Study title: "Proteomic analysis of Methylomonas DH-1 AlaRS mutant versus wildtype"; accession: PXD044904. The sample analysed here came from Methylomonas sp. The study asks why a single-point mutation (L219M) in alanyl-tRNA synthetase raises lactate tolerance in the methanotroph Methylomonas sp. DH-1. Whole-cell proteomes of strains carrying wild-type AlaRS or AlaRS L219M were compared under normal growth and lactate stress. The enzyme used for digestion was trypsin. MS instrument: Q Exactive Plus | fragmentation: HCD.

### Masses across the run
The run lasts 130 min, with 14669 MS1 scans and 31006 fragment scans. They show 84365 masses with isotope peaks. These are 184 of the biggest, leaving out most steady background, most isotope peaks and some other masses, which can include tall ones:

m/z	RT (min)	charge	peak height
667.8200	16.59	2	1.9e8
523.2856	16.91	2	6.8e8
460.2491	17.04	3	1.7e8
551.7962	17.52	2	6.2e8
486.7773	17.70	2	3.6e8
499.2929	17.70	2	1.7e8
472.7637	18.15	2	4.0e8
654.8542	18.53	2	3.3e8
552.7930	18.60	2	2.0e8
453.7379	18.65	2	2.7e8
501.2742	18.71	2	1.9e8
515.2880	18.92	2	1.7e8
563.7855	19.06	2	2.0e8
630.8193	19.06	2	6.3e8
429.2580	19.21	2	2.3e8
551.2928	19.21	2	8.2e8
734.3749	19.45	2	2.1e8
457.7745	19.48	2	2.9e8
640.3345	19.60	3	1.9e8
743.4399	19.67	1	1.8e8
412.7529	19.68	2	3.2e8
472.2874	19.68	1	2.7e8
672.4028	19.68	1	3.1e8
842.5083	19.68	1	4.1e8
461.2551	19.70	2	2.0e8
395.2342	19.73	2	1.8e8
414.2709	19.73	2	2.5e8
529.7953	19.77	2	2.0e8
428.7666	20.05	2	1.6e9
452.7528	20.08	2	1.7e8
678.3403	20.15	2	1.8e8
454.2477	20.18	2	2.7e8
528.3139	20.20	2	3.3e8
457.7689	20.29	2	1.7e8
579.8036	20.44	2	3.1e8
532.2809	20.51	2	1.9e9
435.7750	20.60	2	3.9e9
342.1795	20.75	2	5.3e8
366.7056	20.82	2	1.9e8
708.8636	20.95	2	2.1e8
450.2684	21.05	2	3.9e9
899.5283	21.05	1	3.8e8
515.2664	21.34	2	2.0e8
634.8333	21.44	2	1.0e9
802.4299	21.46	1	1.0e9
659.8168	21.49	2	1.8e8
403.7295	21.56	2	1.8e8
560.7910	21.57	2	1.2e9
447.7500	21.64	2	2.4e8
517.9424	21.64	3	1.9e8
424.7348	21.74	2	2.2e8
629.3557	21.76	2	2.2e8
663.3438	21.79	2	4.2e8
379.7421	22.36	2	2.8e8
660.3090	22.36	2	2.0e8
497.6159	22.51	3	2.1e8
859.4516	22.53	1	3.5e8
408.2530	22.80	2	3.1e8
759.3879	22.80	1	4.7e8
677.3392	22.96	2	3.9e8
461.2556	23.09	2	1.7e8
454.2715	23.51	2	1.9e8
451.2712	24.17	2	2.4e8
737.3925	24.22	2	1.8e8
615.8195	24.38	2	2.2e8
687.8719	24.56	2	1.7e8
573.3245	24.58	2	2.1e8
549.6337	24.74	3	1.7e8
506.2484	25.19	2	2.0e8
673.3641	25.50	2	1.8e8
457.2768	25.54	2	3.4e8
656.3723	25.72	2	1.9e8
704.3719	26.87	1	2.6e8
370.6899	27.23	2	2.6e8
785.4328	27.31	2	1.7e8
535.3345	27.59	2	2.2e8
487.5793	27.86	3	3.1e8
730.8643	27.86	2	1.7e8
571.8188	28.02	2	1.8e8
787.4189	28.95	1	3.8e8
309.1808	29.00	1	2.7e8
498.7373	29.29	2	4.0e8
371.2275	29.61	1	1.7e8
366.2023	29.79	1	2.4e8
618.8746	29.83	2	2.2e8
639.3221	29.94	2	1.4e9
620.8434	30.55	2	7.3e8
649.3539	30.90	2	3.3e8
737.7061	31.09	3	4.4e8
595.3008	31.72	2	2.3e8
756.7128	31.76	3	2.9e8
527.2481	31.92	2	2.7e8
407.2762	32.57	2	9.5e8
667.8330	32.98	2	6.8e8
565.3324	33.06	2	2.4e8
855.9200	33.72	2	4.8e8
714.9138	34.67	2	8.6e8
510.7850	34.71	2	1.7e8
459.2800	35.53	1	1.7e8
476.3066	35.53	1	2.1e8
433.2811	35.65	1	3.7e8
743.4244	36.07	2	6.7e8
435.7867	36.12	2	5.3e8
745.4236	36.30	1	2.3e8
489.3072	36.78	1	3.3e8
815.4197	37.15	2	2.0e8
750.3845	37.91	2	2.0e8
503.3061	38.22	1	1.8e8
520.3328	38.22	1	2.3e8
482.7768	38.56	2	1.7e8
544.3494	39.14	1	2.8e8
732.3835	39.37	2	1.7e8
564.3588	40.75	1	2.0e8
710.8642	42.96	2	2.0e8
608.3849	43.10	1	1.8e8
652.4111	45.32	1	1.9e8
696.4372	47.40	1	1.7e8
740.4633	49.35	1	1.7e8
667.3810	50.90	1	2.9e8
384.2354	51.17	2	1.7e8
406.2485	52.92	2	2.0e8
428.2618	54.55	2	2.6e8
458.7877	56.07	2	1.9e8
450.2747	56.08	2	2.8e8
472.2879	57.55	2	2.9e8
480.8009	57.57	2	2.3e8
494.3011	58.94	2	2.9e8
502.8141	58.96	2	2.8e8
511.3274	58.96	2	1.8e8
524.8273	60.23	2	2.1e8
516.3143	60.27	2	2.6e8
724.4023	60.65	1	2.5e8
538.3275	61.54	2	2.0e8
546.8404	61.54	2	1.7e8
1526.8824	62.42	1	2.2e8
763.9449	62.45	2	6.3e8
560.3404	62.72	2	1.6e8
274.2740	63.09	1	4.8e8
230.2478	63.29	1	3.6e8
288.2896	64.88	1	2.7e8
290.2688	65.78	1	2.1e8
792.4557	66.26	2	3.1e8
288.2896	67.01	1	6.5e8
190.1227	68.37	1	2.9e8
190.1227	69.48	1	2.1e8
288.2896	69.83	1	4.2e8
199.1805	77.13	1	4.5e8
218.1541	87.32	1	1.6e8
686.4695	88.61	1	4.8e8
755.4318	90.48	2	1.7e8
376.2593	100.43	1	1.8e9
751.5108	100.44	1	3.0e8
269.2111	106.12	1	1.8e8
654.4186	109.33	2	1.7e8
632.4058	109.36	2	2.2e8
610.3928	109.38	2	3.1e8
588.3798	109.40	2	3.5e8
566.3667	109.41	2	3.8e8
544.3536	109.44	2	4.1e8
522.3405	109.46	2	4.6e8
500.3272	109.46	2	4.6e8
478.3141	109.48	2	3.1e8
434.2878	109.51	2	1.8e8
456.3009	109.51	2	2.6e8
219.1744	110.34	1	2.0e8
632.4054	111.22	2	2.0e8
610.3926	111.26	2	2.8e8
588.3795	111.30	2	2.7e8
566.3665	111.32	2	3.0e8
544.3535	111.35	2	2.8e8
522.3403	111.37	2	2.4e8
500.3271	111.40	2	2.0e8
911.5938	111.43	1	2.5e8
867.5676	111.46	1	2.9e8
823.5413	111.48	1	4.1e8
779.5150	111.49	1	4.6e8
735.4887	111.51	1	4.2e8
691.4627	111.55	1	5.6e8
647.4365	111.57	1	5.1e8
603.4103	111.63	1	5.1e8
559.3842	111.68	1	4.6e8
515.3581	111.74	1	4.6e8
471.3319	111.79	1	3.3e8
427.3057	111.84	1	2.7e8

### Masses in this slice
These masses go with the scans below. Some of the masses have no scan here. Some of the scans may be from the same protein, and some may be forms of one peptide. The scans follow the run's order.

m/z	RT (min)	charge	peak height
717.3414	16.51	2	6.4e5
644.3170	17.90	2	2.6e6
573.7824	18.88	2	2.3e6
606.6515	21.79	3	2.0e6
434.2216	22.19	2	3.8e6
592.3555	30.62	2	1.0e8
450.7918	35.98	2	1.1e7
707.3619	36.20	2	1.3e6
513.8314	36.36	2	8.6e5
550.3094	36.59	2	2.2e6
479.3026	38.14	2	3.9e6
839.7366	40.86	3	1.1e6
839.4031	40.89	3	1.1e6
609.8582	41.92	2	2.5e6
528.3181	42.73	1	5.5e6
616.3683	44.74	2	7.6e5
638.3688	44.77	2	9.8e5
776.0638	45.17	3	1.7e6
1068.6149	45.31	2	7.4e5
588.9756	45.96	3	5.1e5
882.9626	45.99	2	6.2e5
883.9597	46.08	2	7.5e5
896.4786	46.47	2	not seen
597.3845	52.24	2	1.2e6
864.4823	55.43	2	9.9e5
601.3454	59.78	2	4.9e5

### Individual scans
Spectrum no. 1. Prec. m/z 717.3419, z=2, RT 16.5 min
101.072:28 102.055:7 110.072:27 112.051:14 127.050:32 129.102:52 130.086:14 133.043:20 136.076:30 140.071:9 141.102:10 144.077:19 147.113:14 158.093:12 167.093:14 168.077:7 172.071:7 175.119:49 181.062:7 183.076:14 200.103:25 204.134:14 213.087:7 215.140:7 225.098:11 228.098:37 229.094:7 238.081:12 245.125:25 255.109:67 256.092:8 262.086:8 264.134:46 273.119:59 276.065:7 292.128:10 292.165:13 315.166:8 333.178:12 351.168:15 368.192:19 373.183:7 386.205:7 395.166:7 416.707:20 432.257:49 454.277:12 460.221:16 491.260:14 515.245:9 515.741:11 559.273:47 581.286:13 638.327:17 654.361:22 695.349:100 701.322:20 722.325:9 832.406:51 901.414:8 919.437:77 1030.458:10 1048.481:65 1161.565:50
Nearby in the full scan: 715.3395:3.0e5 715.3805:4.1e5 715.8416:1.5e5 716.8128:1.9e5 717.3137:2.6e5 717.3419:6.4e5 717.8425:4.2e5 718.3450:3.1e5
Assignments: y6 = 695.349, y8 = 919.437, b2-H2O = 255.109, y9 = 1048.481, b2 = 273.119, y7 = 832.406, y10 = 1161.565, y1 = 175.119, immonium H = 110.072, a2 = 245.125, y7++ = 416.707, a1 = 144.077, b3-H2O = 368.192, y5 = 638.327, y8++ = 460.221, y4 = 491.260, y10++ = 581.286, y1-NH3 = 158.093, y9-H2O++ = 515.741, internal SH = 225.098, b4 = 515.245, b2-NH3 = 256.092, y3-NH3 = 373.183, immonium E = 102.055, b1 = 172.071, internal TL = 215.140, b3 = 386.205
Call: [+57.0215]-NTLESHGFTNTR (probable)
Protein: Delta-aminolevulinic acid dehydratase (A1356_22100, A0AA91DGG3, Methylomonas koyamae)

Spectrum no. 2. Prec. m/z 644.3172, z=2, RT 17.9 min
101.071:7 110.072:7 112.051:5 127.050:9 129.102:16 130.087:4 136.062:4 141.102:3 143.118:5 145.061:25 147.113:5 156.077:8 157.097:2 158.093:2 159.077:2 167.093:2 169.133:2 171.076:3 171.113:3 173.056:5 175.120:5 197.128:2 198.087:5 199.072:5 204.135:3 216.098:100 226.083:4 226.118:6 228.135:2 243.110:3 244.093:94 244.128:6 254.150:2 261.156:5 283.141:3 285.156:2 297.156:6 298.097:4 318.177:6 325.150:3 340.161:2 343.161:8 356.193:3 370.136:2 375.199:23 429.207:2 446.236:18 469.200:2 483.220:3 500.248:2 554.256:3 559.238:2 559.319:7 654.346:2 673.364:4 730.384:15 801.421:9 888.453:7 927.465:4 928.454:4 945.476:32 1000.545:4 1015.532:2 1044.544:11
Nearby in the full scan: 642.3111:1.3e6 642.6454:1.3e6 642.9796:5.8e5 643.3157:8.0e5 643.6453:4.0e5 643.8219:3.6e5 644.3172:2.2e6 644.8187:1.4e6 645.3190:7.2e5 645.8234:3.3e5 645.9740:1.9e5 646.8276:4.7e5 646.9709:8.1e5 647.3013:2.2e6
Assignments: a2 = 216.098, b2 = 244.093, y11 = 945.476, a1 = 145.061, y4 = 375.199, y5 = 446.236, y1-H2O = 129.102, y8 = 730.384, y12 = 1044.544, y9 = 801.421, b3 = 343.161, y6 = 559.319, y10 = 888.453, y2-NH3 = 244.128, y3 = 318.177, b1 = 173.056, y2 = 261.156, y1 = 147.113, internal AV-CO = 143.118, y11-NH3 = 928.454, y11-H2O = 927.465, y1-NH3 = 130.087, y7 = 673.364, b2-H2O = 226.083, b3-H2O = 325.150, internal AV = 171.113, internal AGN = 243.110, internal AGNL = 356.193, y5-NH3 = 429.207, internal GNL = 285.156, b5-H2O = 469.200, internal NL = 228.135, internal VG = 157.097, internal SA = 159.077
Call: [+57.0215]-DAVGSAGNLAGGNK (favoured); or D[+57.0215]AVGSAGNLAGGNK (outside chance)
The doubt is over which residue is modified.
Protein: Delta-aminolevulinic acid dehydratase (A1356_22100, A0AA91DGG3, Methylomonas koyamae)

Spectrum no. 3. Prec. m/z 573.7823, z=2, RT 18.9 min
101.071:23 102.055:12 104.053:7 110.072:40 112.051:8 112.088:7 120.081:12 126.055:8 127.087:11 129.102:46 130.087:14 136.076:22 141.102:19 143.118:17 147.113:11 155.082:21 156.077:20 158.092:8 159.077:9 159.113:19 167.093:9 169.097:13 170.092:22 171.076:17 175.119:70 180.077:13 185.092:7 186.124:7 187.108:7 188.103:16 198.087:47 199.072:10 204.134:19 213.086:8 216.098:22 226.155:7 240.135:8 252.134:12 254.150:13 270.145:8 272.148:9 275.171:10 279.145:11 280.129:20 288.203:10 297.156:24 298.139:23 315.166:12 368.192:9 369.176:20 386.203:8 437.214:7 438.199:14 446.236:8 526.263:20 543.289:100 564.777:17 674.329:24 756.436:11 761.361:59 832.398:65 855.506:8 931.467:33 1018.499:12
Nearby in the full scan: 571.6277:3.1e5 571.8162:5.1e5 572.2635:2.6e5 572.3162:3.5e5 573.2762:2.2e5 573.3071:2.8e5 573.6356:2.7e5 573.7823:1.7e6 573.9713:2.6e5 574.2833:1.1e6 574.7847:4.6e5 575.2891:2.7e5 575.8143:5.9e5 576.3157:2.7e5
Assignments: y5 = 543.289, y1 = 175.119, y8 = 832.398, y7 = 761.361, b2-H2O = 198.087, y9 = 931.467, y6 = 674.329, b3-H2O = 297.156, b3-NH3 = 298.139, a1 = 101.071, b2 = 216.098, internal PG = 155.082, b4-NH3 = 369.176, y5-NH3 = 526.263, internal SV-CO = 159.113, p-H2O++ = 564.777, a2 = 188.103, internal SV-H2O = 169.097, internal PGV = 254.150, y10 = 1018.499, b3 = 315.166, internal PG-CO = 127.087, b2-NH3 = 199.072, y5++ = 272.148, internal AS = 159.077, b4-H2O = 368.192, y1-NH3 = 158.092, y4 = 446.236, b4 = 386.203, internal SV = 187.108, immonium M = 104.053, immonium R-NH3 = 112.088
Call: QSVASMPGVDR (secure)
Protein: Delta-aminolevulinic acid dehydratase (A1356_22100, A0AA91DGG3, Methylomonas koyamae)

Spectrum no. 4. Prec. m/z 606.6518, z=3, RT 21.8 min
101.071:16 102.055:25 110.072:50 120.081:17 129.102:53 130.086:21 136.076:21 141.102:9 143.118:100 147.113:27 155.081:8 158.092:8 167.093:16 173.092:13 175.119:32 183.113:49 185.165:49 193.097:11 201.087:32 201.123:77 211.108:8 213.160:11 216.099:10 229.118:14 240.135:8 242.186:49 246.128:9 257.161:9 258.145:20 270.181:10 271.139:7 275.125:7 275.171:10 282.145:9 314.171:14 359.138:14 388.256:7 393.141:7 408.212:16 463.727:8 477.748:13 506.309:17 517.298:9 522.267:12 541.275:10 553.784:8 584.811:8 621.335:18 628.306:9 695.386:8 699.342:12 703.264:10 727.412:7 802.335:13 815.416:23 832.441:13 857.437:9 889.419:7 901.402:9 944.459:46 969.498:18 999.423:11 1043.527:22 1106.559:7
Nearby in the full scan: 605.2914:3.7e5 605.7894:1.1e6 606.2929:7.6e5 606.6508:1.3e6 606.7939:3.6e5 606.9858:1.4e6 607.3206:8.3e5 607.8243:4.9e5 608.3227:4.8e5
Assignments: a2 = 201.123, y1-H2O = 129.102, immonium H = 110.072, y1 = 147.113, a1 = 102.055, y7-NH3 = 815.416, y1-NH3 = 130.086, y2-NH3 = 258.145, y8 = 969.498, immonium Q = 101.071, y7-NH3++ = 408.212, b2 = 229.118, internal AEL = 314.171, y7 = 832.441, y2 = 275.171, y2-H2O = 257.161, b3-H2O = 282.145, y4 = 517.298, b2-H2O = 211.108, y9++ = 553.784, b11-H2O++ = 584.811, y9 = 1106.559, y3 = 388.256
Call: EVAELAVHHSIDELQK (secure)
Protein: endopeptidase La (A1356_03445, A0A291IGB6, Methylomonas koyamae)

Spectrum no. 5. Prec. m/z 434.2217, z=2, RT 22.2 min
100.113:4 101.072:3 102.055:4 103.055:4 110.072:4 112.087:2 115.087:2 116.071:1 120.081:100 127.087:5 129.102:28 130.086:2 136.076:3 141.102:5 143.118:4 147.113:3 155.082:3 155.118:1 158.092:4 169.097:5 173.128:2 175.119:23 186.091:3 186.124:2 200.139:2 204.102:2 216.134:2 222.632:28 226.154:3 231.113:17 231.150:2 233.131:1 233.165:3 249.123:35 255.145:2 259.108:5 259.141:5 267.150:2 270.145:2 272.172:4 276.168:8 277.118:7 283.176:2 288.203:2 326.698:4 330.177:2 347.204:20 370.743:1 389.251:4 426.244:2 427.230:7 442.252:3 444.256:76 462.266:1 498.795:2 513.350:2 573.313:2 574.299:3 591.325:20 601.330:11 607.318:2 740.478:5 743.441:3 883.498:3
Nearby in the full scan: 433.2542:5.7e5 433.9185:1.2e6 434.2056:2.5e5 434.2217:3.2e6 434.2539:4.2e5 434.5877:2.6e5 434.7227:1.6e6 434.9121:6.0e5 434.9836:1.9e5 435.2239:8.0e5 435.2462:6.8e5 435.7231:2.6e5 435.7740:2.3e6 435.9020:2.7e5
Assignments: immonium F = 120.081, y4 = 444.256, a2 = 249.123, y4++ = 222.632, y1 = 175.119, y5 = 591.325, y3 = 347.204, y2 = 276.168, y4-NH3 = 427.230, b2 = 277.118, internal PA-CO = 141.102, internal PA = 169.097, y2-NH3 = 259.141, b2-H2O = 259.108, y1-NH3 = 158.092, a1 = 102.055, y5-NH3 = 574.299, y4-H2O = 426.244, internal PAT = 270.145, immonium R-NH3 = 112.087, y5-H2O = 573.313, y3-NH3 = 330.177
Call: EFFPATR (probable)
Protein: Delta-aminolevulinic acid dehydratase (A1356_22100, A0AA91DGG3, Methylomonas koyamae)

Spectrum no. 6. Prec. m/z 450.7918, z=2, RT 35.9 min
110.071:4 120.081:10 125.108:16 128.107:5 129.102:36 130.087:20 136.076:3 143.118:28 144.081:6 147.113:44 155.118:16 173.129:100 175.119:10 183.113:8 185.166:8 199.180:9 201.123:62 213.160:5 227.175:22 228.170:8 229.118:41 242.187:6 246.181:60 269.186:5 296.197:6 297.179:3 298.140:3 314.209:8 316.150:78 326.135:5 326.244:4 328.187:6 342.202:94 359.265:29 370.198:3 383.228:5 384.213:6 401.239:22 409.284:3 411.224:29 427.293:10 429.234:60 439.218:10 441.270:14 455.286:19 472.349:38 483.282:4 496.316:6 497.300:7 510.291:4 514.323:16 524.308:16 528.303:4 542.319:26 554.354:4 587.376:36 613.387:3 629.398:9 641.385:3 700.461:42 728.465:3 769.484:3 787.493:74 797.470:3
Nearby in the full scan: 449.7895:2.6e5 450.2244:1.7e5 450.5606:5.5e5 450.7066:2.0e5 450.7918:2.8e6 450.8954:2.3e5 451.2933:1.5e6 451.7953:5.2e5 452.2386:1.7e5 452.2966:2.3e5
Assignments: a2 = 173.129, internal LDL = 342.202, internal SLD = 316.150, y7 = 787.493, b2 = 201.123, y2 = 246.181, b4 = 429.234, y1 = 147.113, y6 = 700.461, internal LD = 229.118, y4 = 472.349, y5 = 587.376, y1-H2O = 129.102, y3 = 359.265, b4-H2O = 411.224, b5 = 542.319, a4 = 401.239, internal LL = 227.175, y1-NH3 = 130.087, internal LDLL = 455.286, b5-H2O = 524.308, a5 = 514.323, internal DLLV = 441.270, internal LL-CO = 199.180, internal LV-CO = 185.166, b2-H2O = 183.113, y2-H2O = 228.170, b3 = 314.209, b3-H2O = 296.197, internal LV = 213.160, internal LLV = 326.244, y7-H2O = 769.484, internal SLD-H2O = 298.140
Call: LSLDLLVK (secure)
Protein: Delta-aminolevulinic acid dehydratase (A1356_22100, A0AA91DGG3, Methylomonas koyamae)

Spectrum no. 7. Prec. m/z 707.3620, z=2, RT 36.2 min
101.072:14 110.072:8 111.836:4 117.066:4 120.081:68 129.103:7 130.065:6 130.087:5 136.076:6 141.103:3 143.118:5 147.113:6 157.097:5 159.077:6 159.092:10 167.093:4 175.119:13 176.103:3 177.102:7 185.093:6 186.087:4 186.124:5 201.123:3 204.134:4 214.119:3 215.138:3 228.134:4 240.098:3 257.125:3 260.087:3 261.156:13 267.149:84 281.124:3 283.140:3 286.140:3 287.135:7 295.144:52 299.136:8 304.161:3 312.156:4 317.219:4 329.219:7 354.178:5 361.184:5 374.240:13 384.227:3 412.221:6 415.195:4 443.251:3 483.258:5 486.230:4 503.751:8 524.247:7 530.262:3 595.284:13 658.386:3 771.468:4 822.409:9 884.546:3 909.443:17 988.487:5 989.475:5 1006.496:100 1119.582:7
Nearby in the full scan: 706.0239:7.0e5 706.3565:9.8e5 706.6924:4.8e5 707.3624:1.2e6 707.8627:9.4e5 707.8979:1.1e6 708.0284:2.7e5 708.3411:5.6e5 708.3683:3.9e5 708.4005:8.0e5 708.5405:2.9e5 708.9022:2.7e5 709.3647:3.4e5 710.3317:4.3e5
Assignments: y9 = 1006.496, a2 = 267.149, immonium F = 120.081, b2 = 295.144, y8 = 909.443, y5 = 595.284, y1 = 175.119, y7 = 822.409, internal PSN = 299.136, y9++ = 503.751, y4 = 524.247, y2-NH3 = 287.135, y10 = 1119.582, immonium Y = 136.076, internal PS = 185.093, internal IPSN = 412.221, y9-NH3 = 989.475, y3 = 361.184, y9-H2O = 988.487, internal PS-CO = 157.097, internal PSNLA = 483.258, internal NL = 228.134, y2 = 304.161, internal PSN-H2O = 281.124
Call: FFIPSNLAYGER (secure)
Protein: Peptidyl-prolyl cis-trans isomerase (A1332_01065, A0A177MMH2, Methylomonas methanica)

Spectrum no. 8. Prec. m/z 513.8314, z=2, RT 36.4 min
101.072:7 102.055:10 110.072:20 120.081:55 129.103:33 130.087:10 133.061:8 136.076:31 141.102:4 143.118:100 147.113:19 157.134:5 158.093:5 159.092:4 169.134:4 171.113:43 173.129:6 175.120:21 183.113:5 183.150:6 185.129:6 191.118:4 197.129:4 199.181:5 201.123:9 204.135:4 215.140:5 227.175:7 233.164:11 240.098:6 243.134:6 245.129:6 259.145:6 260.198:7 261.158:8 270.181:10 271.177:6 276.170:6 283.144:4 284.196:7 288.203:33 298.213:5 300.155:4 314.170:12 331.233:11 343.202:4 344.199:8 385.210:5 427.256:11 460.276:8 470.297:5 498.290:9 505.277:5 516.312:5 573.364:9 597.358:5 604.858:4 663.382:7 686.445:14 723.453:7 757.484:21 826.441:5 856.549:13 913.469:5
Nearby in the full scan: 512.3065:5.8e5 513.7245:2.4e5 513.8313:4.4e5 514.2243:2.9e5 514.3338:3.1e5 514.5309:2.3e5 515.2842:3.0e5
Assignments: a2 = 143.118, b2 = 171.113, y1-H2O = 129.103, y7 = 757.484, y1 = 147.113, y6 = 686.445, y8 = 856.549, internal LEA = 314.170, y3 = 331.233, internal ALLE = 427.256, y1-NH3 = 130.087, b3 = 270.181, immonium E = 102.055, y5 = 573.364, y4 = 460.276, internal VAL = 284.196, y2 = 260.198, internal ALL = 298.213
Call: AVVALLEAIK (secure)
Protein: KAP NTPase domain-containing protein (A1356_04350, A0AA91I6Q1, Methylomonas koyamae)

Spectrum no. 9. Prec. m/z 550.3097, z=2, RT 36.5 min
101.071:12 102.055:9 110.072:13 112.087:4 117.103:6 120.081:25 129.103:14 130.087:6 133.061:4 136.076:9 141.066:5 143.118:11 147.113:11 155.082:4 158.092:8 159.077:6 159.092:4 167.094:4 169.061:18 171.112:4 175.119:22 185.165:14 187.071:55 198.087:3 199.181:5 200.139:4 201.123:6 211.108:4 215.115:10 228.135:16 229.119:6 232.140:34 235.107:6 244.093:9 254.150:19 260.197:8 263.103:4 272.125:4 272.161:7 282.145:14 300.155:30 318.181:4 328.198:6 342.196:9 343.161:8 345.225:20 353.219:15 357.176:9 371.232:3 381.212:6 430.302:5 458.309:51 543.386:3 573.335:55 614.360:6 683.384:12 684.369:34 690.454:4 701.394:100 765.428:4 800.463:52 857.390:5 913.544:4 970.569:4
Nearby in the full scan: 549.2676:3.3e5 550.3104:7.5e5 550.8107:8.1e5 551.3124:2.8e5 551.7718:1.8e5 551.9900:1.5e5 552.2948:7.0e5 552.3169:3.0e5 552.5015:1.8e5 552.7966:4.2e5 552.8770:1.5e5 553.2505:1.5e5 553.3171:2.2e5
Assignments: y6 = 701.394, b2 = 187.071, y5 = 573.335, y7 = 800.463, y4 = 458.309, y6-NH3 = 684.369, y2 = 232.140, b3 = 300.155, y1 = 175.119, y3 = 345.225, b2-H2O = 169.061, internal VQ = 228.135, b3-H2O = 282.145, y6-H2O = 683.384, immonium Q = 101.071, internal GL-CO = 143.118, y2-NH3 = 215.115, internal QD = 244.093, y6-H2O++ = 342.196, internal QDL = 357.176, a1 = 102.055, internal VQD = 343.161, y1-NH3 = 158.092, a3 = 272.161, internal DL = 229.119, a2 = 159.077, y3-NH3 = 328.198, b4-H2O = 381.212, internal DL-CO = 201.123, y8 = 913.544, immonium R-NH3 = 112.087, y9 = 970.569, internal VQ-CO = 200.139, internal GL = 171.112
Call: EGLVQDLLGR (secure)
Protein: Exopolyphosphatase (EDE11_104232, A0ABY2CQ60, Methylomonas methanica)

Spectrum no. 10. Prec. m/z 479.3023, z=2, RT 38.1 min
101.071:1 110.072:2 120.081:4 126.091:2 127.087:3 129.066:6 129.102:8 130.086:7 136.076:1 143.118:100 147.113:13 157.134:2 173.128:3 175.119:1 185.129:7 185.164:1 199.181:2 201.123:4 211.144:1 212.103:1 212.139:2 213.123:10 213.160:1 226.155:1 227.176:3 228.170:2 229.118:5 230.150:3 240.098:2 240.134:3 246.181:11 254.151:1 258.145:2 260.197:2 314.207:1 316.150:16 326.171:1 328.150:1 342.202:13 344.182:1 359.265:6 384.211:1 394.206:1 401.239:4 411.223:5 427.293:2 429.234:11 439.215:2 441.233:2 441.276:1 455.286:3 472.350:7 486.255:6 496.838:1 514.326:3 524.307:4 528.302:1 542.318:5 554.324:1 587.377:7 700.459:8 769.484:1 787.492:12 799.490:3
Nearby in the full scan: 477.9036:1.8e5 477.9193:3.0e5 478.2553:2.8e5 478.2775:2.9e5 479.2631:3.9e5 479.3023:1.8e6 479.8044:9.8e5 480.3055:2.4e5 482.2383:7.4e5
Against scan 6, this peptide measures about 57.02 Da heavier. Recurring here: scan 6's y1, y2, y3, y4, y5, y6 and y7. Shifted by that mass: scan 6's b2 to 258.145, b4 to 486.255.
Assignments: a1 = 143.118, internal SLD = 316.150, internal LDL = 342.202, y1 = 147.113, y7 = 787.492, internal SLDL = 429.234, y2 = 246.181, y1-H2O = 129.102, y6 = 700.459, y5 = 587.377, y4 = 472.350, y1-NH3 = 130.086, y3 = 359.265, b4 = 486.255, internal LD = 229.118, internal SL = 201.123, a2 = 230.150, b2-H2O = 240.134, internal LDLL = 455.286, internal SL-CO = 173.128, internal LL = 227.176, b2 = 258.145, y2-H2O = 228.170, internal LL-CO = 199.181, internal LV-CO = 185.164, y7-H2O = 769.484, internal LV = 213.160
Call: [+57.0215]-LSLDLLVK (probable)
Protein: Delta-aminolevulinic acid dehydratase (A1356_22100, A0AA91DGG3, Methylomonas koyamae)

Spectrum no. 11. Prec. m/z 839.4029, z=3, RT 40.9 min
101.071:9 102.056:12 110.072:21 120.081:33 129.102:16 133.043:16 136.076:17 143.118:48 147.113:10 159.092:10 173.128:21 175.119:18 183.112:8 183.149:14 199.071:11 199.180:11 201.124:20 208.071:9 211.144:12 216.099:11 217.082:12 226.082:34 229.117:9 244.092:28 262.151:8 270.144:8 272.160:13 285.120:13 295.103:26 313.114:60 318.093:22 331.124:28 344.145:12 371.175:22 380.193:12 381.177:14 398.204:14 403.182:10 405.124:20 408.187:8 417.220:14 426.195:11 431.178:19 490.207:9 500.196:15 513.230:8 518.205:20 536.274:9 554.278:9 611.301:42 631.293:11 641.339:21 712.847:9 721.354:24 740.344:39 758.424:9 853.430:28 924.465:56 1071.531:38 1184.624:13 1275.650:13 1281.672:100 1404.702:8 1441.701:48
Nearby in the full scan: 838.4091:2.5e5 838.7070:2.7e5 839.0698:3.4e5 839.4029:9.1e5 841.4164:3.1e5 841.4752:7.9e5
Assignments: y11 = 1281.672, b3-H2O = 313.114, y8 = 924.465, y12 = 1441.701, y5 = 611.301, y6 = 740.344, y9 = 1071.531, b2-H2O = 226.082, immonium F = 120.081, b3 = 331.124, y7 = 853.430, b2 = 244.092, y12++ = 721.354, internal SDD = 318.093, internal IC[+57.0215]P = 371.175, y11++ = 641.339, immonium H = 110.072, internal SL-CO = 173.128, internal SSDD = 405.124, internal SL = 201.124, internal SDDL = 431.178, y1 = 175.119, immonium C(cam) = 133.043, y3 = 417.220, internal PL-CO = 183.149, y10 = 1184.624, internal DDL = 344.145, internal PL = 211.144, a1 = 102.056, b4-H2O = 426.195, a2 = 216.099, internal LSSD = 403.182, y9++ = 536.274, y4 = 554.278, immonium Q = 101.071, internal DL = 229.117, y12-NH3++ = 712.847, internal SL-H2O = 183.112, b5-H2O = 513.230
Call: ENSLSSDDLIC[+57.0215]PLFAIEGHNQR isolated at M+1 (secure)
Protein: Delta-aminolevulinic acid dehydratase (A1356_22100, A0AA91DGG3, Methylomonas koyamae)

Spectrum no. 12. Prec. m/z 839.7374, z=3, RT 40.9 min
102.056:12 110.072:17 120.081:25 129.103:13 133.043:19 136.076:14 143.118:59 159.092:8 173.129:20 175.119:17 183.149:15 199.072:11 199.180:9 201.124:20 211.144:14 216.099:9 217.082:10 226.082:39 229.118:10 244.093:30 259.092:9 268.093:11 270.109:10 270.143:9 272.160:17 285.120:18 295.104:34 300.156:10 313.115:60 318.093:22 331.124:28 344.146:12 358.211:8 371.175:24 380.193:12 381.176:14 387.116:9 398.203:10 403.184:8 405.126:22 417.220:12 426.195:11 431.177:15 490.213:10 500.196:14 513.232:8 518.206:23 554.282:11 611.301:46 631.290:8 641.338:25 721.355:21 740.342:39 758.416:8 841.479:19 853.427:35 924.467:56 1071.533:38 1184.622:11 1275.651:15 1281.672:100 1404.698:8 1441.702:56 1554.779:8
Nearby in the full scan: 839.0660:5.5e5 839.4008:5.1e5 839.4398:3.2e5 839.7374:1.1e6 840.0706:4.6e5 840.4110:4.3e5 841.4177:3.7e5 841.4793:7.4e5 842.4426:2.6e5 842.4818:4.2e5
Assignments: y11 = 1281.672, b3-H2O = 313.115, y12 = 1441.702, y8 = 924.467, y5 = 611.301, y6 = 740.342, b2-H2O = 226.082, y9 = 1071.533, y7 = 853.427, b2 = 244.093, b3 = 331.124, immonium F = 120.081, y11++ = 641.338, internal IC[+57.0215]P = 371.175, internal SDD = 318.093, internal SSDD = 405.126, y12++ = 721.355, internal SL-CO = 173.129, internal SL = 201.124, immonium C(cam) = 133.043, y1 = 175.119, immonium H = 110.072, internal SDDL = 431.177, internal PL-CO = 183.149, internal PL = 211.144, y3 = 417.220, internal DDL = 344.146, a1 = 102.056, b4-H2O = 426.195, y10 = 1184.622, y4 = 554.282, internal DL = 229.118, internal IEG = 300.156, a2 = 216.099, internal PLF = 358.211, b5-H2O = 513.232, internal LSSD = 403.184, y13 = 1554.779
Call: ENSLSSDDLIC[+57.0215]PLFAIEGHNQR isolated at M+2 (secure)
Protein: Delta-aminolevulinic acid dehydratase (A1356_22100, A0AA91DGG3, Methylomonas koyamae)

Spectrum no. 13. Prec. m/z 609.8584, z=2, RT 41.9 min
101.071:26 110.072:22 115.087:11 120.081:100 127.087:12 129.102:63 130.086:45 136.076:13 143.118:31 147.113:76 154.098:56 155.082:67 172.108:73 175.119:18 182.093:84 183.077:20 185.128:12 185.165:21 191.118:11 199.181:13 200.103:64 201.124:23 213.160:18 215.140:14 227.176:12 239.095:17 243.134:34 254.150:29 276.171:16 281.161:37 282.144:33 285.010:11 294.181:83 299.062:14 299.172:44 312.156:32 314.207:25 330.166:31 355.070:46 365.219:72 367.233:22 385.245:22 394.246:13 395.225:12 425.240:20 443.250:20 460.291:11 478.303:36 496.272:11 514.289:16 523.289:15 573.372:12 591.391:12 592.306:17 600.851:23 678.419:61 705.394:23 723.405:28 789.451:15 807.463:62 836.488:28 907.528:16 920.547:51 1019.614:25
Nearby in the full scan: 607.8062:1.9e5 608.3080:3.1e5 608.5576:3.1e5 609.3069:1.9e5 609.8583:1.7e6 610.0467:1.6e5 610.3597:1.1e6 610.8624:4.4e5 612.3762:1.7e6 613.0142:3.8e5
Assignments: immonium F = 120.081, b2-H2O = 182.093, y2 = 294.181, y1 = 147.113, a2 = 172.108, y3 = 365.219, b2 = 200.103, y1-H2O = 129.102, y7 = 807.463, y6 = 678.419, y8 = 920.547, y1-NH3 = 130.086, b3 = 299.172, b3-H2O = 281.161, y4 = 478.303, internal LE = 243.134, b3-NH3 = 282.144, internal LES-H2O = 312.156, internal LES = 330.166, b8-H2O = 836.488, b7-H2O = 723.405, a1 = 101.071, internal SLL = 314.207, y9 = 1019.614, p-H2O++ = 600.851, internal SL = 201.124, internal SLLA = 385.245, internal VL-CO = 185.165, b2-NH3 = 183.077, internal LESL = 443.250, internal VL = 213.160, b9-H2O = 907.528, y2-H2O = 276.171, y7-H2O = 789.451, b5-H2O = 523.289, internal LE-CO = 215.140, internal LL-CO = 199.181, b4-H2O = 394.246, internal LL = 227.176, b4-NH3 = 395.225, y5 = 591.391, internal LA = 185.128, y4-H2O = 460.291
Call: QAVLESLLAFK (secure)
Protein: Delta-aminolevulinic acid dehydratase (A1356_22100, A0AA91DGG3, Methylomonas koyamae)

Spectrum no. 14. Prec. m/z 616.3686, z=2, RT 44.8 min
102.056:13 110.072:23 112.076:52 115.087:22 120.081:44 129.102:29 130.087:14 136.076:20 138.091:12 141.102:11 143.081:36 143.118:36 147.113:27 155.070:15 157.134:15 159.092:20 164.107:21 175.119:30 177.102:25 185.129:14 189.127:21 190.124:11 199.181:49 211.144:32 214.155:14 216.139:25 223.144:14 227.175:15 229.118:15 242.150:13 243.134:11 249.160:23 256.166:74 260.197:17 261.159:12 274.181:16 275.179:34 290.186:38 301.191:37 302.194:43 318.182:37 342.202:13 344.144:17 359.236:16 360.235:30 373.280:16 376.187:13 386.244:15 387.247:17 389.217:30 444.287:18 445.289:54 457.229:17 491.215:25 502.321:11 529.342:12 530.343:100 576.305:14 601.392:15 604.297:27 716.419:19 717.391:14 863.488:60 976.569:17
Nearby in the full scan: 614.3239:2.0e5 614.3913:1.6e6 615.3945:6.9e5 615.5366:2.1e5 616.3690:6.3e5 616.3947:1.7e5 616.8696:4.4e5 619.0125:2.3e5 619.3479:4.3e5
Assignments: b3 = 256.166, y7 = 863.488, immonium F = 120.081, b2 = 143.081, y1-H2O = 129.102, y1 = 147.113, internal FDVE = 491.215, a2 = 115.087, y6 = 716.419, internal DVEL = 457.229, y2 = 260.197, y8 = 976.569, internal DVE = 344.144, y3 = 373.280, y5 = 601.392, y1-NH3 = 130.087, internal VEL = 342.202, internal IFD = 376.187, immonium E = 102.056, y4 = 502.321
Call: AALIFDVELIK (secure)
Protein: Peptidyl-prolyl cis-trans isomerase (A1332_01065, A0A177MMH2, Methylomonas methanica)

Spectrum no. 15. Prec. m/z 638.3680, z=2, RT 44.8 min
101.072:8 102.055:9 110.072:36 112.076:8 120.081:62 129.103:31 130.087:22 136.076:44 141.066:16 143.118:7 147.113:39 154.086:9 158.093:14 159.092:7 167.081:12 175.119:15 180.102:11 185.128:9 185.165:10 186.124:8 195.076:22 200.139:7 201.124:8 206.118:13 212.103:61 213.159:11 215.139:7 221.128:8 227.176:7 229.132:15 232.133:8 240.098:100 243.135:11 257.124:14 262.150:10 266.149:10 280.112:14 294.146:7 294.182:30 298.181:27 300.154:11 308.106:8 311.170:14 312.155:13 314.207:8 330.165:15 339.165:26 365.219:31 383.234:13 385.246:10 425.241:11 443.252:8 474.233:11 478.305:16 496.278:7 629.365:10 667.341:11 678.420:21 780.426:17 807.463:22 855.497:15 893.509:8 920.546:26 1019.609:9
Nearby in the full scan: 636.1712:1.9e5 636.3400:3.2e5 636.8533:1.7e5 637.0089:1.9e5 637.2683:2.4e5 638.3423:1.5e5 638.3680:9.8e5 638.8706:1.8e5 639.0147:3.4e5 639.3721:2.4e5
Against scan 13, this peptide measures about 57.02 Da heavier. Shared peaks include scan 13's y1, y2, y3, y4, y6, y7, y8 and y9. Shifted by that mass: that scan's b2 to 257.124.
Assignments: b2-NH3 = 240.098, immonium F = 120.081, y1 = 147.113, y1-H2O = 129.103, y3 = 365.219, y2 = 294.182, y8 = 920.546, b3-NH3 = 339.165, y1-NH3 = 130.087, y7 = 807.463, y6 = 678.420, b7-H2O = 780.426, y4 = 478.305, a2 = 229.132, internal LES = 330.165, b2 = 257.124, a1 = 158.093, internal LES-H2O = 312.155, internal LE = 243.135, internal VL = 213.159, b6-H2O = 667.341, p-H2O++ = 629.365, internal VL-CO = 185.165, internal SLLA = 385.246, internal LA = 185.128, immonium E = 102.055, y9 = 1019.609, internal LESL = 443.252, internal SLL = 314.207, internal SL = 201.124, b8-H2O = 893.509, immonium Q = 101.072, internal LE-CO = 215.139, internal LL = 227.176
Call: [+57.0215]-QAVLESLLAFK (uncertain)
Protein: Delta-aminolevulinic acid dehydratase (A1356_22100, A0AA91DGG3, Methylomonas koyamae), if the peptide is right

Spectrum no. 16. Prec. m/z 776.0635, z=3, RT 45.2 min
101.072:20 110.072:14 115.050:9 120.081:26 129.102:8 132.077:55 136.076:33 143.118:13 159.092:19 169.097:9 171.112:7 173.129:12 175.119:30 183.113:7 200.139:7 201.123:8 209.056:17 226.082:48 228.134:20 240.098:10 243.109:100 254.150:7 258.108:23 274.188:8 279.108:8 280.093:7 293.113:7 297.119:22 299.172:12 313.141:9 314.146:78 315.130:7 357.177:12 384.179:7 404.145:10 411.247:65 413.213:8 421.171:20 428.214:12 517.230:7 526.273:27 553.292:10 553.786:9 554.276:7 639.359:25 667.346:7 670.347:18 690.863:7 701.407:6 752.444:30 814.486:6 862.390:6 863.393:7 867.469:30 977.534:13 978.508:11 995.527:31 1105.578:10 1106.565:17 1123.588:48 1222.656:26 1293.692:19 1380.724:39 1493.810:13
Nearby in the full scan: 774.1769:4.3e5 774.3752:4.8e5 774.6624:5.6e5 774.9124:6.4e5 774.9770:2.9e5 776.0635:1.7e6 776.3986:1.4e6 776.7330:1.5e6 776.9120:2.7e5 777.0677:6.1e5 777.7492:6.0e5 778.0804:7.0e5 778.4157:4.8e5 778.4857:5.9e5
Assignments: b2 = 243.109, b3 = 314.146, y3 = 411.247, b2-NH3 = 226.082, y9 = 1123.588, y12 = 1380.724, immonium Y = 136.076, y8 = 995.527, y6 = 752.444, y1 = 175.119, y7 = 867.469, y4 = 526.273, y10 = 1222.656, y5 = 639.359, internal QE = 258.108, b3-NH3 = 297.119, internal QEY = 421.171, internal VQ = 228.134, immonium Q = 101.072, y11 = 1293.692, y19++ = 1106.565, immonium H = 110.072, internal AV-CO = 143.118, y13 = 1493.810, internal VQE = 357.177, internal AVQE = 428.214, internal QAV = 299.172, internal LS-CO = 173.129, y8-NH3 = 978.508, internal QE-H2O = 240.098, y9-H2O++ = 553.292, y9-H2O = 1105.578, y9-NH3++ = 553.786, internal LS = 201.123, b4 = 413.213, y2 = 274.188, internal EY = 293.113, internal VQ-CO = 200.139, internal AV = 171.112, y12++ = 690.863, internal LS-H2O = 183.113
Call: NQAVQEYLSAVQQDIIDHVR (secure)
Protein: endopeptidase La (A1356_03445, A0A291IGB6, Methylomonas koyamae)

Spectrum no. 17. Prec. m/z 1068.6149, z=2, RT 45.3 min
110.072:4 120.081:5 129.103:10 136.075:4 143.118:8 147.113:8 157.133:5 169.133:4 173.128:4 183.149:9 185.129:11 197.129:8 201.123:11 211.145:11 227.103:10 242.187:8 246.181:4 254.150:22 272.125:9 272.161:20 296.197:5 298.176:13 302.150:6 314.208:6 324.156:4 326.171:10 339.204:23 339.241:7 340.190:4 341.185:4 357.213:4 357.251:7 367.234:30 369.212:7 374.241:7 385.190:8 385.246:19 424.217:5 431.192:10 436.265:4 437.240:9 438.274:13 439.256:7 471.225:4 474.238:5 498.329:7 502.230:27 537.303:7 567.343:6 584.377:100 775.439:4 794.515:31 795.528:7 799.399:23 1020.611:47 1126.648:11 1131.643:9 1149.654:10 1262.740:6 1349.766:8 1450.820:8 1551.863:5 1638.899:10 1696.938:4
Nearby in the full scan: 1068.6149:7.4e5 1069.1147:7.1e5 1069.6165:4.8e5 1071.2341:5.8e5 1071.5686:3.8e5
Assignments: y5 = 584.377, y9 = 1020.611, y7 = 794.515, b4-H2O = 367.234, internal PLQ = 339.204, b3-H2O = 254.150, b3 = 272.161, b4 = 385.246, internal PLQV = 438.274, b2 = 185.129, internal LS = 201.123, internal PI = 211.145, y10 = 1149.654, y1-H2O = 129.103, internal EP = 227.103, y15 = 1638.899, internal PEPI = 437.240, internal PI-CO = 183.149, y10-H2O = 1131.643, y13 = 1450.820, y12 = 1349.766, y1 = 147.113, b5 = 498.329, y3 = 374.241, a4 = 357.251, internal LSL = 314.208, y11 = 1262.740, a2 = 157.133, internal LSL-H2O = 296.197, y14 = 1551.863, internal LEP = 340.190, internal LS-CO = 173.128, y3-NH3 = 357.213, internal PEP = 324.156, y2 = 246.181
Call: ALSLISTTSLEPEPIPLQVK (secure)
Protein: endopeptidase La (A1356_03445, A0A291IGB6, Methylomonas koyamae)

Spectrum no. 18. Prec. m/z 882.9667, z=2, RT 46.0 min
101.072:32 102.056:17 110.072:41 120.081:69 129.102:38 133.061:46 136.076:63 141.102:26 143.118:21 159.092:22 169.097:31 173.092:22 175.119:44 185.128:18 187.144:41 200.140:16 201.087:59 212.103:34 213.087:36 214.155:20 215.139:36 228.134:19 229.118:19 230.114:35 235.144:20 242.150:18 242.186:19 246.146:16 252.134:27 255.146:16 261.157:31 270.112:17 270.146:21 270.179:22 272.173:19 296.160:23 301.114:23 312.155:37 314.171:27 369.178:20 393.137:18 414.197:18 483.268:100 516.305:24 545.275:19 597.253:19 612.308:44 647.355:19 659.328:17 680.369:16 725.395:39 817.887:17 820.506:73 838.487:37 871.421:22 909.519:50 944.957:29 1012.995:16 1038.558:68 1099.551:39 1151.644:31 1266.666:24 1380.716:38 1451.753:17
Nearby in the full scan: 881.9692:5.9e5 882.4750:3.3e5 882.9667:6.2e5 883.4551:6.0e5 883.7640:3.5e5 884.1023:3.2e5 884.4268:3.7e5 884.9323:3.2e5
Assignments: y4 = 483.268, y9 = 1038.558, b2 = 201.087, y8 = 909.519, y1 = 175.119, y5 = 612.308, y6 = 725.395, y12 = 1380.716, y7 = 838.487, y10 = 1151.644, b3 = 314.171, y11 = 1266.666, internal AND = 301.114, b3-H2O = 296.160, a2 = 173.092, y2 = 272.173, b6-NH3 = 597.253, internal LAND = 414.197, a1 = 102.056, y13 = 1451.753, y2-NH3 = 255.146
Call: EALANDIEALLEPNPR (probable)
Protein: KAP NTPase domain-containing protein (A1356_04350, A0AA91I6Q1, Methylomonas koyamae)

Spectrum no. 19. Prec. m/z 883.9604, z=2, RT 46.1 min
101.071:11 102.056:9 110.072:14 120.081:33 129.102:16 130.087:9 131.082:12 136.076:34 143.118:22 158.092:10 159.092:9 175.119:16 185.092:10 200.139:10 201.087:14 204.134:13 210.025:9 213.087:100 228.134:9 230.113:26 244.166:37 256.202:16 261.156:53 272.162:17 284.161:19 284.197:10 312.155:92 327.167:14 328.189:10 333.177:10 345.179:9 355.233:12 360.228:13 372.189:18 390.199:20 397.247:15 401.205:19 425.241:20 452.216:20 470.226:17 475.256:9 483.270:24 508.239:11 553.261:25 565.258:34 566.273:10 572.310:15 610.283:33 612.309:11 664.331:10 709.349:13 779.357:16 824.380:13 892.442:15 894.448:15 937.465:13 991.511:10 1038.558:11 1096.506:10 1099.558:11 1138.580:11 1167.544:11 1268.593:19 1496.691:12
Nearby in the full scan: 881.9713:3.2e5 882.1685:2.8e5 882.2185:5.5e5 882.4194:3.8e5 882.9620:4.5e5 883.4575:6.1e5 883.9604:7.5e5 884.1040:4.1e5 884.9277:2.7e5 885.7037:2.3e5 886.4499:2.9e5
Assignments: y4 = 483.270, y1 = 175.119, b2 = 201.087, b7-H2O = 709.349, y5 = 612.309, y9 = 1038.558, y1-NH3 = 158.092, a1 = 102.056
Call: EALANDIEALLEPNPR isolated at M+2 (uncertain)
Protein: KAP NTPase domain-containing protein (A1356_04350, A0AA91I6Q1, Methylomonas koyamae), if the peptide is right

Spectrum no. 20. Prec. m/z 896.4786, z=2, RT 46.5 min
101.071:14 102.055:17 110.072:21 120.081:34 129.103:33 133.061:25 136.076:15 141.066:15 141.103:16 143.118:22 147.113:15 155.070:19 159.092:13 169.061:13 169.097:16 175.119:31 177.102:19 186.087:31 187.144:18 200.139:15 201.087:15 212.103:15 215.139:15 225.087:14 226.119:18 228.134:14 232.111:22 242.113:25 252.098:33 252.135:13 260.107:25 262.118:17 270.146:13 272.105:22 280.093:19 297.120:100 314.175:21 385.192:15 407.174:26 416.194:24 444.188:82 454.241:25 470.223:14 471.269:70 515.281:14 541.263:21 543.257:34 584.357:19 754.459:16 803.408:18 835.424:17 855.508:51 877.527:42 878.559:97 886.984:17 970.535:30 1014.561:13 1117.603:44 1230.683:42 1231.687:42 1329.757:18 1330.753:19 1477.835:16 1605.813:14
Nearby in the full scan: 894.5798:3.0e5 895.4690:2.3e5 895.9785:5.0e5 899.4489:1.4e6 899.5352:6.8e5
Assignments: -
Call: none found

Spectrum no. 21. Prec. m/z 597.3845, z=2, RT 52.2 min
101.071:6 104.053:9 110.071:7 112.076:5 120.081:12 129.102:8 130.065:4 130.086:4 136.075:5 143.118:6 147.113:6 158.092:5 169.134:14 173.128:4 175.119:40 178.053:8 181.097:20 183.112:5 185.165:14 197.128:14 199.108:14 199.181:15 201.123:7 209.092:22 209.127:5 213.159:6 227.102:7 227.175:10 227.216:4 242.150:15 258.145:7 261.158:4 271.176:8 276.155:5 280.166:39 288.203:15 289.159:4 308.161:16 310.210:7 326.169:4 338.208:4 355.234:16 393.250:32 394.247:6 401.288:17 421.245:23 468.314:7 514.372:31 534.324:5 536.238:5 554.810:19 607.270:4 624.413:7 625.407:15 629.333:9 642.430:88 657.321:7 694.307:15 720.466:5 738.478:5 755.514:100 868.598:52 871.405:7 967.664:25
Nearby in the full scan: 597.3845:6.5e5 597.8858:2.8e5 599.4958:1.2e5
Assignments: y6 = 755.514, y5 = 642.430, y7 = 868.598, y1 = 175.119, y4 = 514.372, y8 = 967.664, b4-H2O = 421.245, b2-H2O = 209.092, y3 = 401.288, internal LLQ = 355.234, b3-H2O = 308.161, y2 = 288.203, y5-NH3 = 625.407, internal LQ = 242.150, internal LL-CO = 199.181, a2 = 199.108, internal PV = 197.128, internal VL-CO = 185.165, internal PV-CO = 169.134, internal LL = 227.175, y2-NH3 = 271.176, b2 = 227.102, internal PVL = 310.210, immonium Q = 101.071, internal VL = 213.159, y1-NH3 = 158.092, b5-H2O = 534.324, b3 = 326.169
Call: EPVLLQLLLR (secure)
Protein: KAP NTPase domain-containing protein (A1356_04350, A0AA91I6Q1, Methylomonas koyamae)

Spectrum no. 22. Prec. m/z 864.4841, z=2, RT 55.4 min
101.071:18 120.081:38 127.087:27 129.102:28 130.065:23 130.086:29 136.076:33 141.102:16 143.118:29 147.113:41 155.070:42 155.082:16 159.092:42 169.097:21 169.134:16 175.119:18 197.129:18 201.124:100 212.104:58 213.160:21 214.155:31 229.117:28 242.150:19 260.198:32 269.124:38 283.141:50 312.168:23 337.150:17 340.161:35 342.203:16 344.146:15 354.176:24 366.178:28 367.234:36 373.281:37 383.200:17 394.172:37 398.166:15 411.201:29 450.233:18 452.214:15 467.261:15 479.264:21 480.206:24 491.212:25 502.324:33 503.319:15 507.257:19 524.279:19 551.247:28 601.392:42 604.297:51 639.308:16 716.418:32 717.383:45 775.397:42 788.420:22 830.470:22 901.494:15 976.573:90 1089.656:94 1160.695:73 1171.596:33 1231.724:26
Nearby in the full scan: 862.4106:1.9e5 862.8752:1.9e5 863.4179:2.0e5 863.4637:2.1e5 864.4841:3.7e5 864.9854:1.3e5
Compared with scan 14, the neutral mass is about 496.23 Da heavier. Shared peaks include scan 14's y1, y2, y3, y4, y5, y6 and y8. Moved by the same mass: scan 14's b2 to 639.308 (b7 here).
Assignments: a2 = 201.124, y9 = 1089.656, y8 = 976.573, y10 = 1160.695, internal PNA = 283.141, y5 = 601.392, y1 = 147.113, internal GPN = 269.124, immonium F = 120.081, y3 = 373.281, internal GPNA = 340.161, y4 = 502.324, y6 = 716.418, y2 = 260.198, y1-NH3 = 130.086, y1-H2O = 129.102, b2 = 229.117, b6-NH3 = 551.247, y11 = 1231.724, internal FDVE = 491.212, b5-NH3 = 480.206, internal PNAA = 354.176, internal VEL = 342.203, b7 = 639.308, internal PNAAL = 467.261, internal DVE = 344.146
Call: DIGPNAALIFDVELIK (secure)
Protein: Peptidyl-prolyl cis-trans isomerase (A1332_01065, A0A177MMH2, Methylomonas methanica)

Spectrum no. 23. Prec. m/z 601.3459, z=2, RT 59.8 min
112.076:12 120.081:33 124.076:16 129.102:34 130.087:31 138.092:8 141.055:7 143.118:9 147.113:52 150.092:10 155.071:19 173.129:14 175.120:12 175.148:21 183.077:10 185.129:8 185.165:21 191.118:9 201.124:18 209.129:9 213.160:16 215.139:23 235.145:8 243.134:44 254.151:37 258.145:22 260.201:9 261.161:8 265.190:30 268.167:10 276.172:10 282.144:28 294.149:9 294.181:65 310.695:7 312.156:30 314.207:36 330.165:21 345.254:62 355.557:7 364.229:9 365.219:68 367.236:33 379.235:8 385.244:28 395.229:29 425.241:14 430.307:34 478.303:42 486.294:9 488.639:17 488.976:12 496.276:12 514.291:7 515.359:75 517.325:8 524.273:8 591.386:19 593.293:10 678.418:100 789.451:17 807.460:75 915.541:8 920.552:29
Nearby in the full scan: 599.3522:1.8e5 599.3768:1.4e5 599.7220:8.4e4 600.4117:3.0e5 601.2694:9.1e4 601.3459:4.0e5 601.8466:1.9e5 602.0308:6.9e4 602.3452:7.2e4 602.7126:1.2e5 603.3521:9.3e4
Relative to scan 13, the neutral mass is about 17.02 Da lighter. Recurring here: scan 13's y1, y2, y3, y4, y5, y6, y7 and y8. Shifted by that mass: scan 13's b2 to 183.077, b3 to 282.144.
Assignments: y6 = 678.418, y7 = 807.460, y3 = 365.219, y2 = 294.181, y1 = 147.113, internal LE = 243.134, y4 = 478.303, a3 = 254.151, internal SLL = 314.207, y1-H2O = 129.102, a4 = 367.236, immonium F = 120.081, y1-NH3 = 130.087, internal LES-H2O = 312.156, b4 = 395.229, y8 = 920.552, internal SLLA = 385.244, b3 = 282.144, internal LE-CO = 215.139, internal VL-CO = 185.165, internal LES = 330.165, y5 = 591.386, internal SL = 201.124, y7-H2O = 789.451, internal VL = 213.160, internal SL-CO = 173.129, a5 = 496.276, b2 = 183.077, y2-H2O = 276.172, b6-H2O = 593.293, b5 = 524.273, internal LA = 185.129
Call: [-17.0265]-QAVLESLLAFK (secure)
Protein: Delta-aminolevulinic acid dehydratase (A1356_22100, A0AA91DGG3, Methylomonas koyamae)

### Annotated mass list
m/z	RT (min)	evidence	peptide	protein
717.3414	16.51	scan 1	[+57.0215]-NTLESHGFTNTR	Delta-aminolevulinic acid dehydratase (A0AA91DGG3)
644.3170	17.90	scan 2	[+57.0215]-DAVGSAGNLAGGNK (site uncertain)	Delta-aminolevulinic acid dehydratase (A0AA91DGG3)
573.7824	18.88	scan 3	QSVASMPGVDR	Delta-aminolevulinic acid dehydratase (A0AA91DGG3)
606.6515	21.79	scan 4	EVAELAVHHSIDELQK	endopeptidase La (A0A291IGB6)
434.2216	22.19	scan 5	EFFPATR	Delta-aminolevulinic acid dehydratase (A0AA91DGG3)
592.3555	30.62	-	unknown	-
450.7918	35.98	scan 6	LSLDLLVK	Delta-aminolevulinic acid dehydratase (A0AA91DGG3)
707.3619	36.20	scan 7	FFIPSNLAYGER	Peptidyl-prolyl cis-trans isomerase (A0A177MMH2)
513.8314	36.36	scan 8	AVVALLEAIK	KAP NTPase domain-containing protein (A0AA91I6Q1)
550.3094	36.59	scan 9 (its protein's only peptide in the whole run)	EGLVQDLLGR	Exopolyphosphatase (A0ABY2CQ60) (rests on one peptide)
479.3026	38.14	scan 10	[+57.0215]-LSLDLLVK	Delta-aminolevulinic acid dehydratase (A0AA91DGG3)
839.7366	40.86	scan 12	ENSLSSDDLIC[+57.0215]PLFAIEGHNQR isolated at M+2	Delta-aminolevulinic acid dehydratase (A0AA91DGG3)
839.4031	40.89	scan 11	ENSLSSDDLIC[+57.0215]PLFAIEGHNQR isolated at M+1	Delta-aminolevulinic acid dehydratase (A0AA91DGG3)
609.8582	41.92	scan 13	QAVLESLLAFK	Delta-aminolevulinic acid dehydratase (A0AA91DGG3)
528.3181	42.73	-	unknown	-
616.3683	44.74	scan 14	AALIFDVELIK	Peptidyl-prolyl cis-trans isomerase (A0A177MMH2)
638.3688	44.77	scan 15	[+57.0215]-QAVLESLLAFK (uncertain)	Delta-aminolevulinic acid dehydratase (A0AA91DGG3), if the peptide is right
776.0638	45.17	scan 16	NQAVQEYLSAVQQDIIDHVR	endopeptidase La (A0A291IGB6)
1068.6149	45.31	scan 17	ALSLISTTSLEPEPIPLQVK	endopeptidase La (A0A291IGB6)
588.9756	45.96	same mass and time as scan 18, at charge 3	EALANDIEALLEPNPR	KAP NTPase domain-containing protein (A0AA91I6Q1)
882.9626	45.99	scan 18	EALANDIEALLEPNPR	KAP NTPase domain-containing protein (A0AA91I6Q1)
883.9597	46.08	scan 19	EALANDIEALLEPNPR isolated at M+2 (uncertain)	KAP NTPase domain-containing protein (A0AA91I6Q1), if the peptide is right
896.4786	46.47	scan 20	unknown	-
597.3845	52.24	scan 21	EPVLLQLLLR	KAP NTPase domain-containing protein (A0AA91I6Q1)
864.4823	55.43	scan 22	DIGPNAALIFDVELIK	Peptidyl-prolyl cis-trans isomerase (A0A177MMH2)
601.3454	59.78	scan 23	[-17.0265]-QAVLESLLAFK	Delta-aminolevulinic acid dehydratase (A0AA91DGG3)

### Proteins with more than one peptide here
- Scans 1, 2, 3, 5, 6, 10, 11, 12, 13 and 23: 7 peptides of Delta-aminolevulinic acid dehydratase (A1356_22100, A0AA91DGG3, Methylomonas koyamae). These scans cover residues 6-12, 28-68, 185-196, 214-227 and 303-313 of its 335 residues. Scan 15 may belong here too.
- Scans 4, 16 and 17: 3 peptides of endopeptidase La (A1356_03445, A0A291IGB6, Methylomonas koyamae). These scans cover residues 240-255, 260-279 and 398-417 of its 799 residues.
- Scans 7, 14 and 22: 3 peptides of Peptidyl-prolyl cis-trans isomerase (A1332_01065, A0A177MMH2, Methylomonas methanica). These scans cover residues 128-139 and 144-159 of its 161 residues.
- Scans 8, 18 and 21: 3 peptides of KAP NTPase domain-containing protein (A1356_04350, A0AA91I6Q1, Methylomonas koyamae). These scans cover residues 257-266, 342-357 and 407-416 of its 513 residues. Scan 19 may belong here too.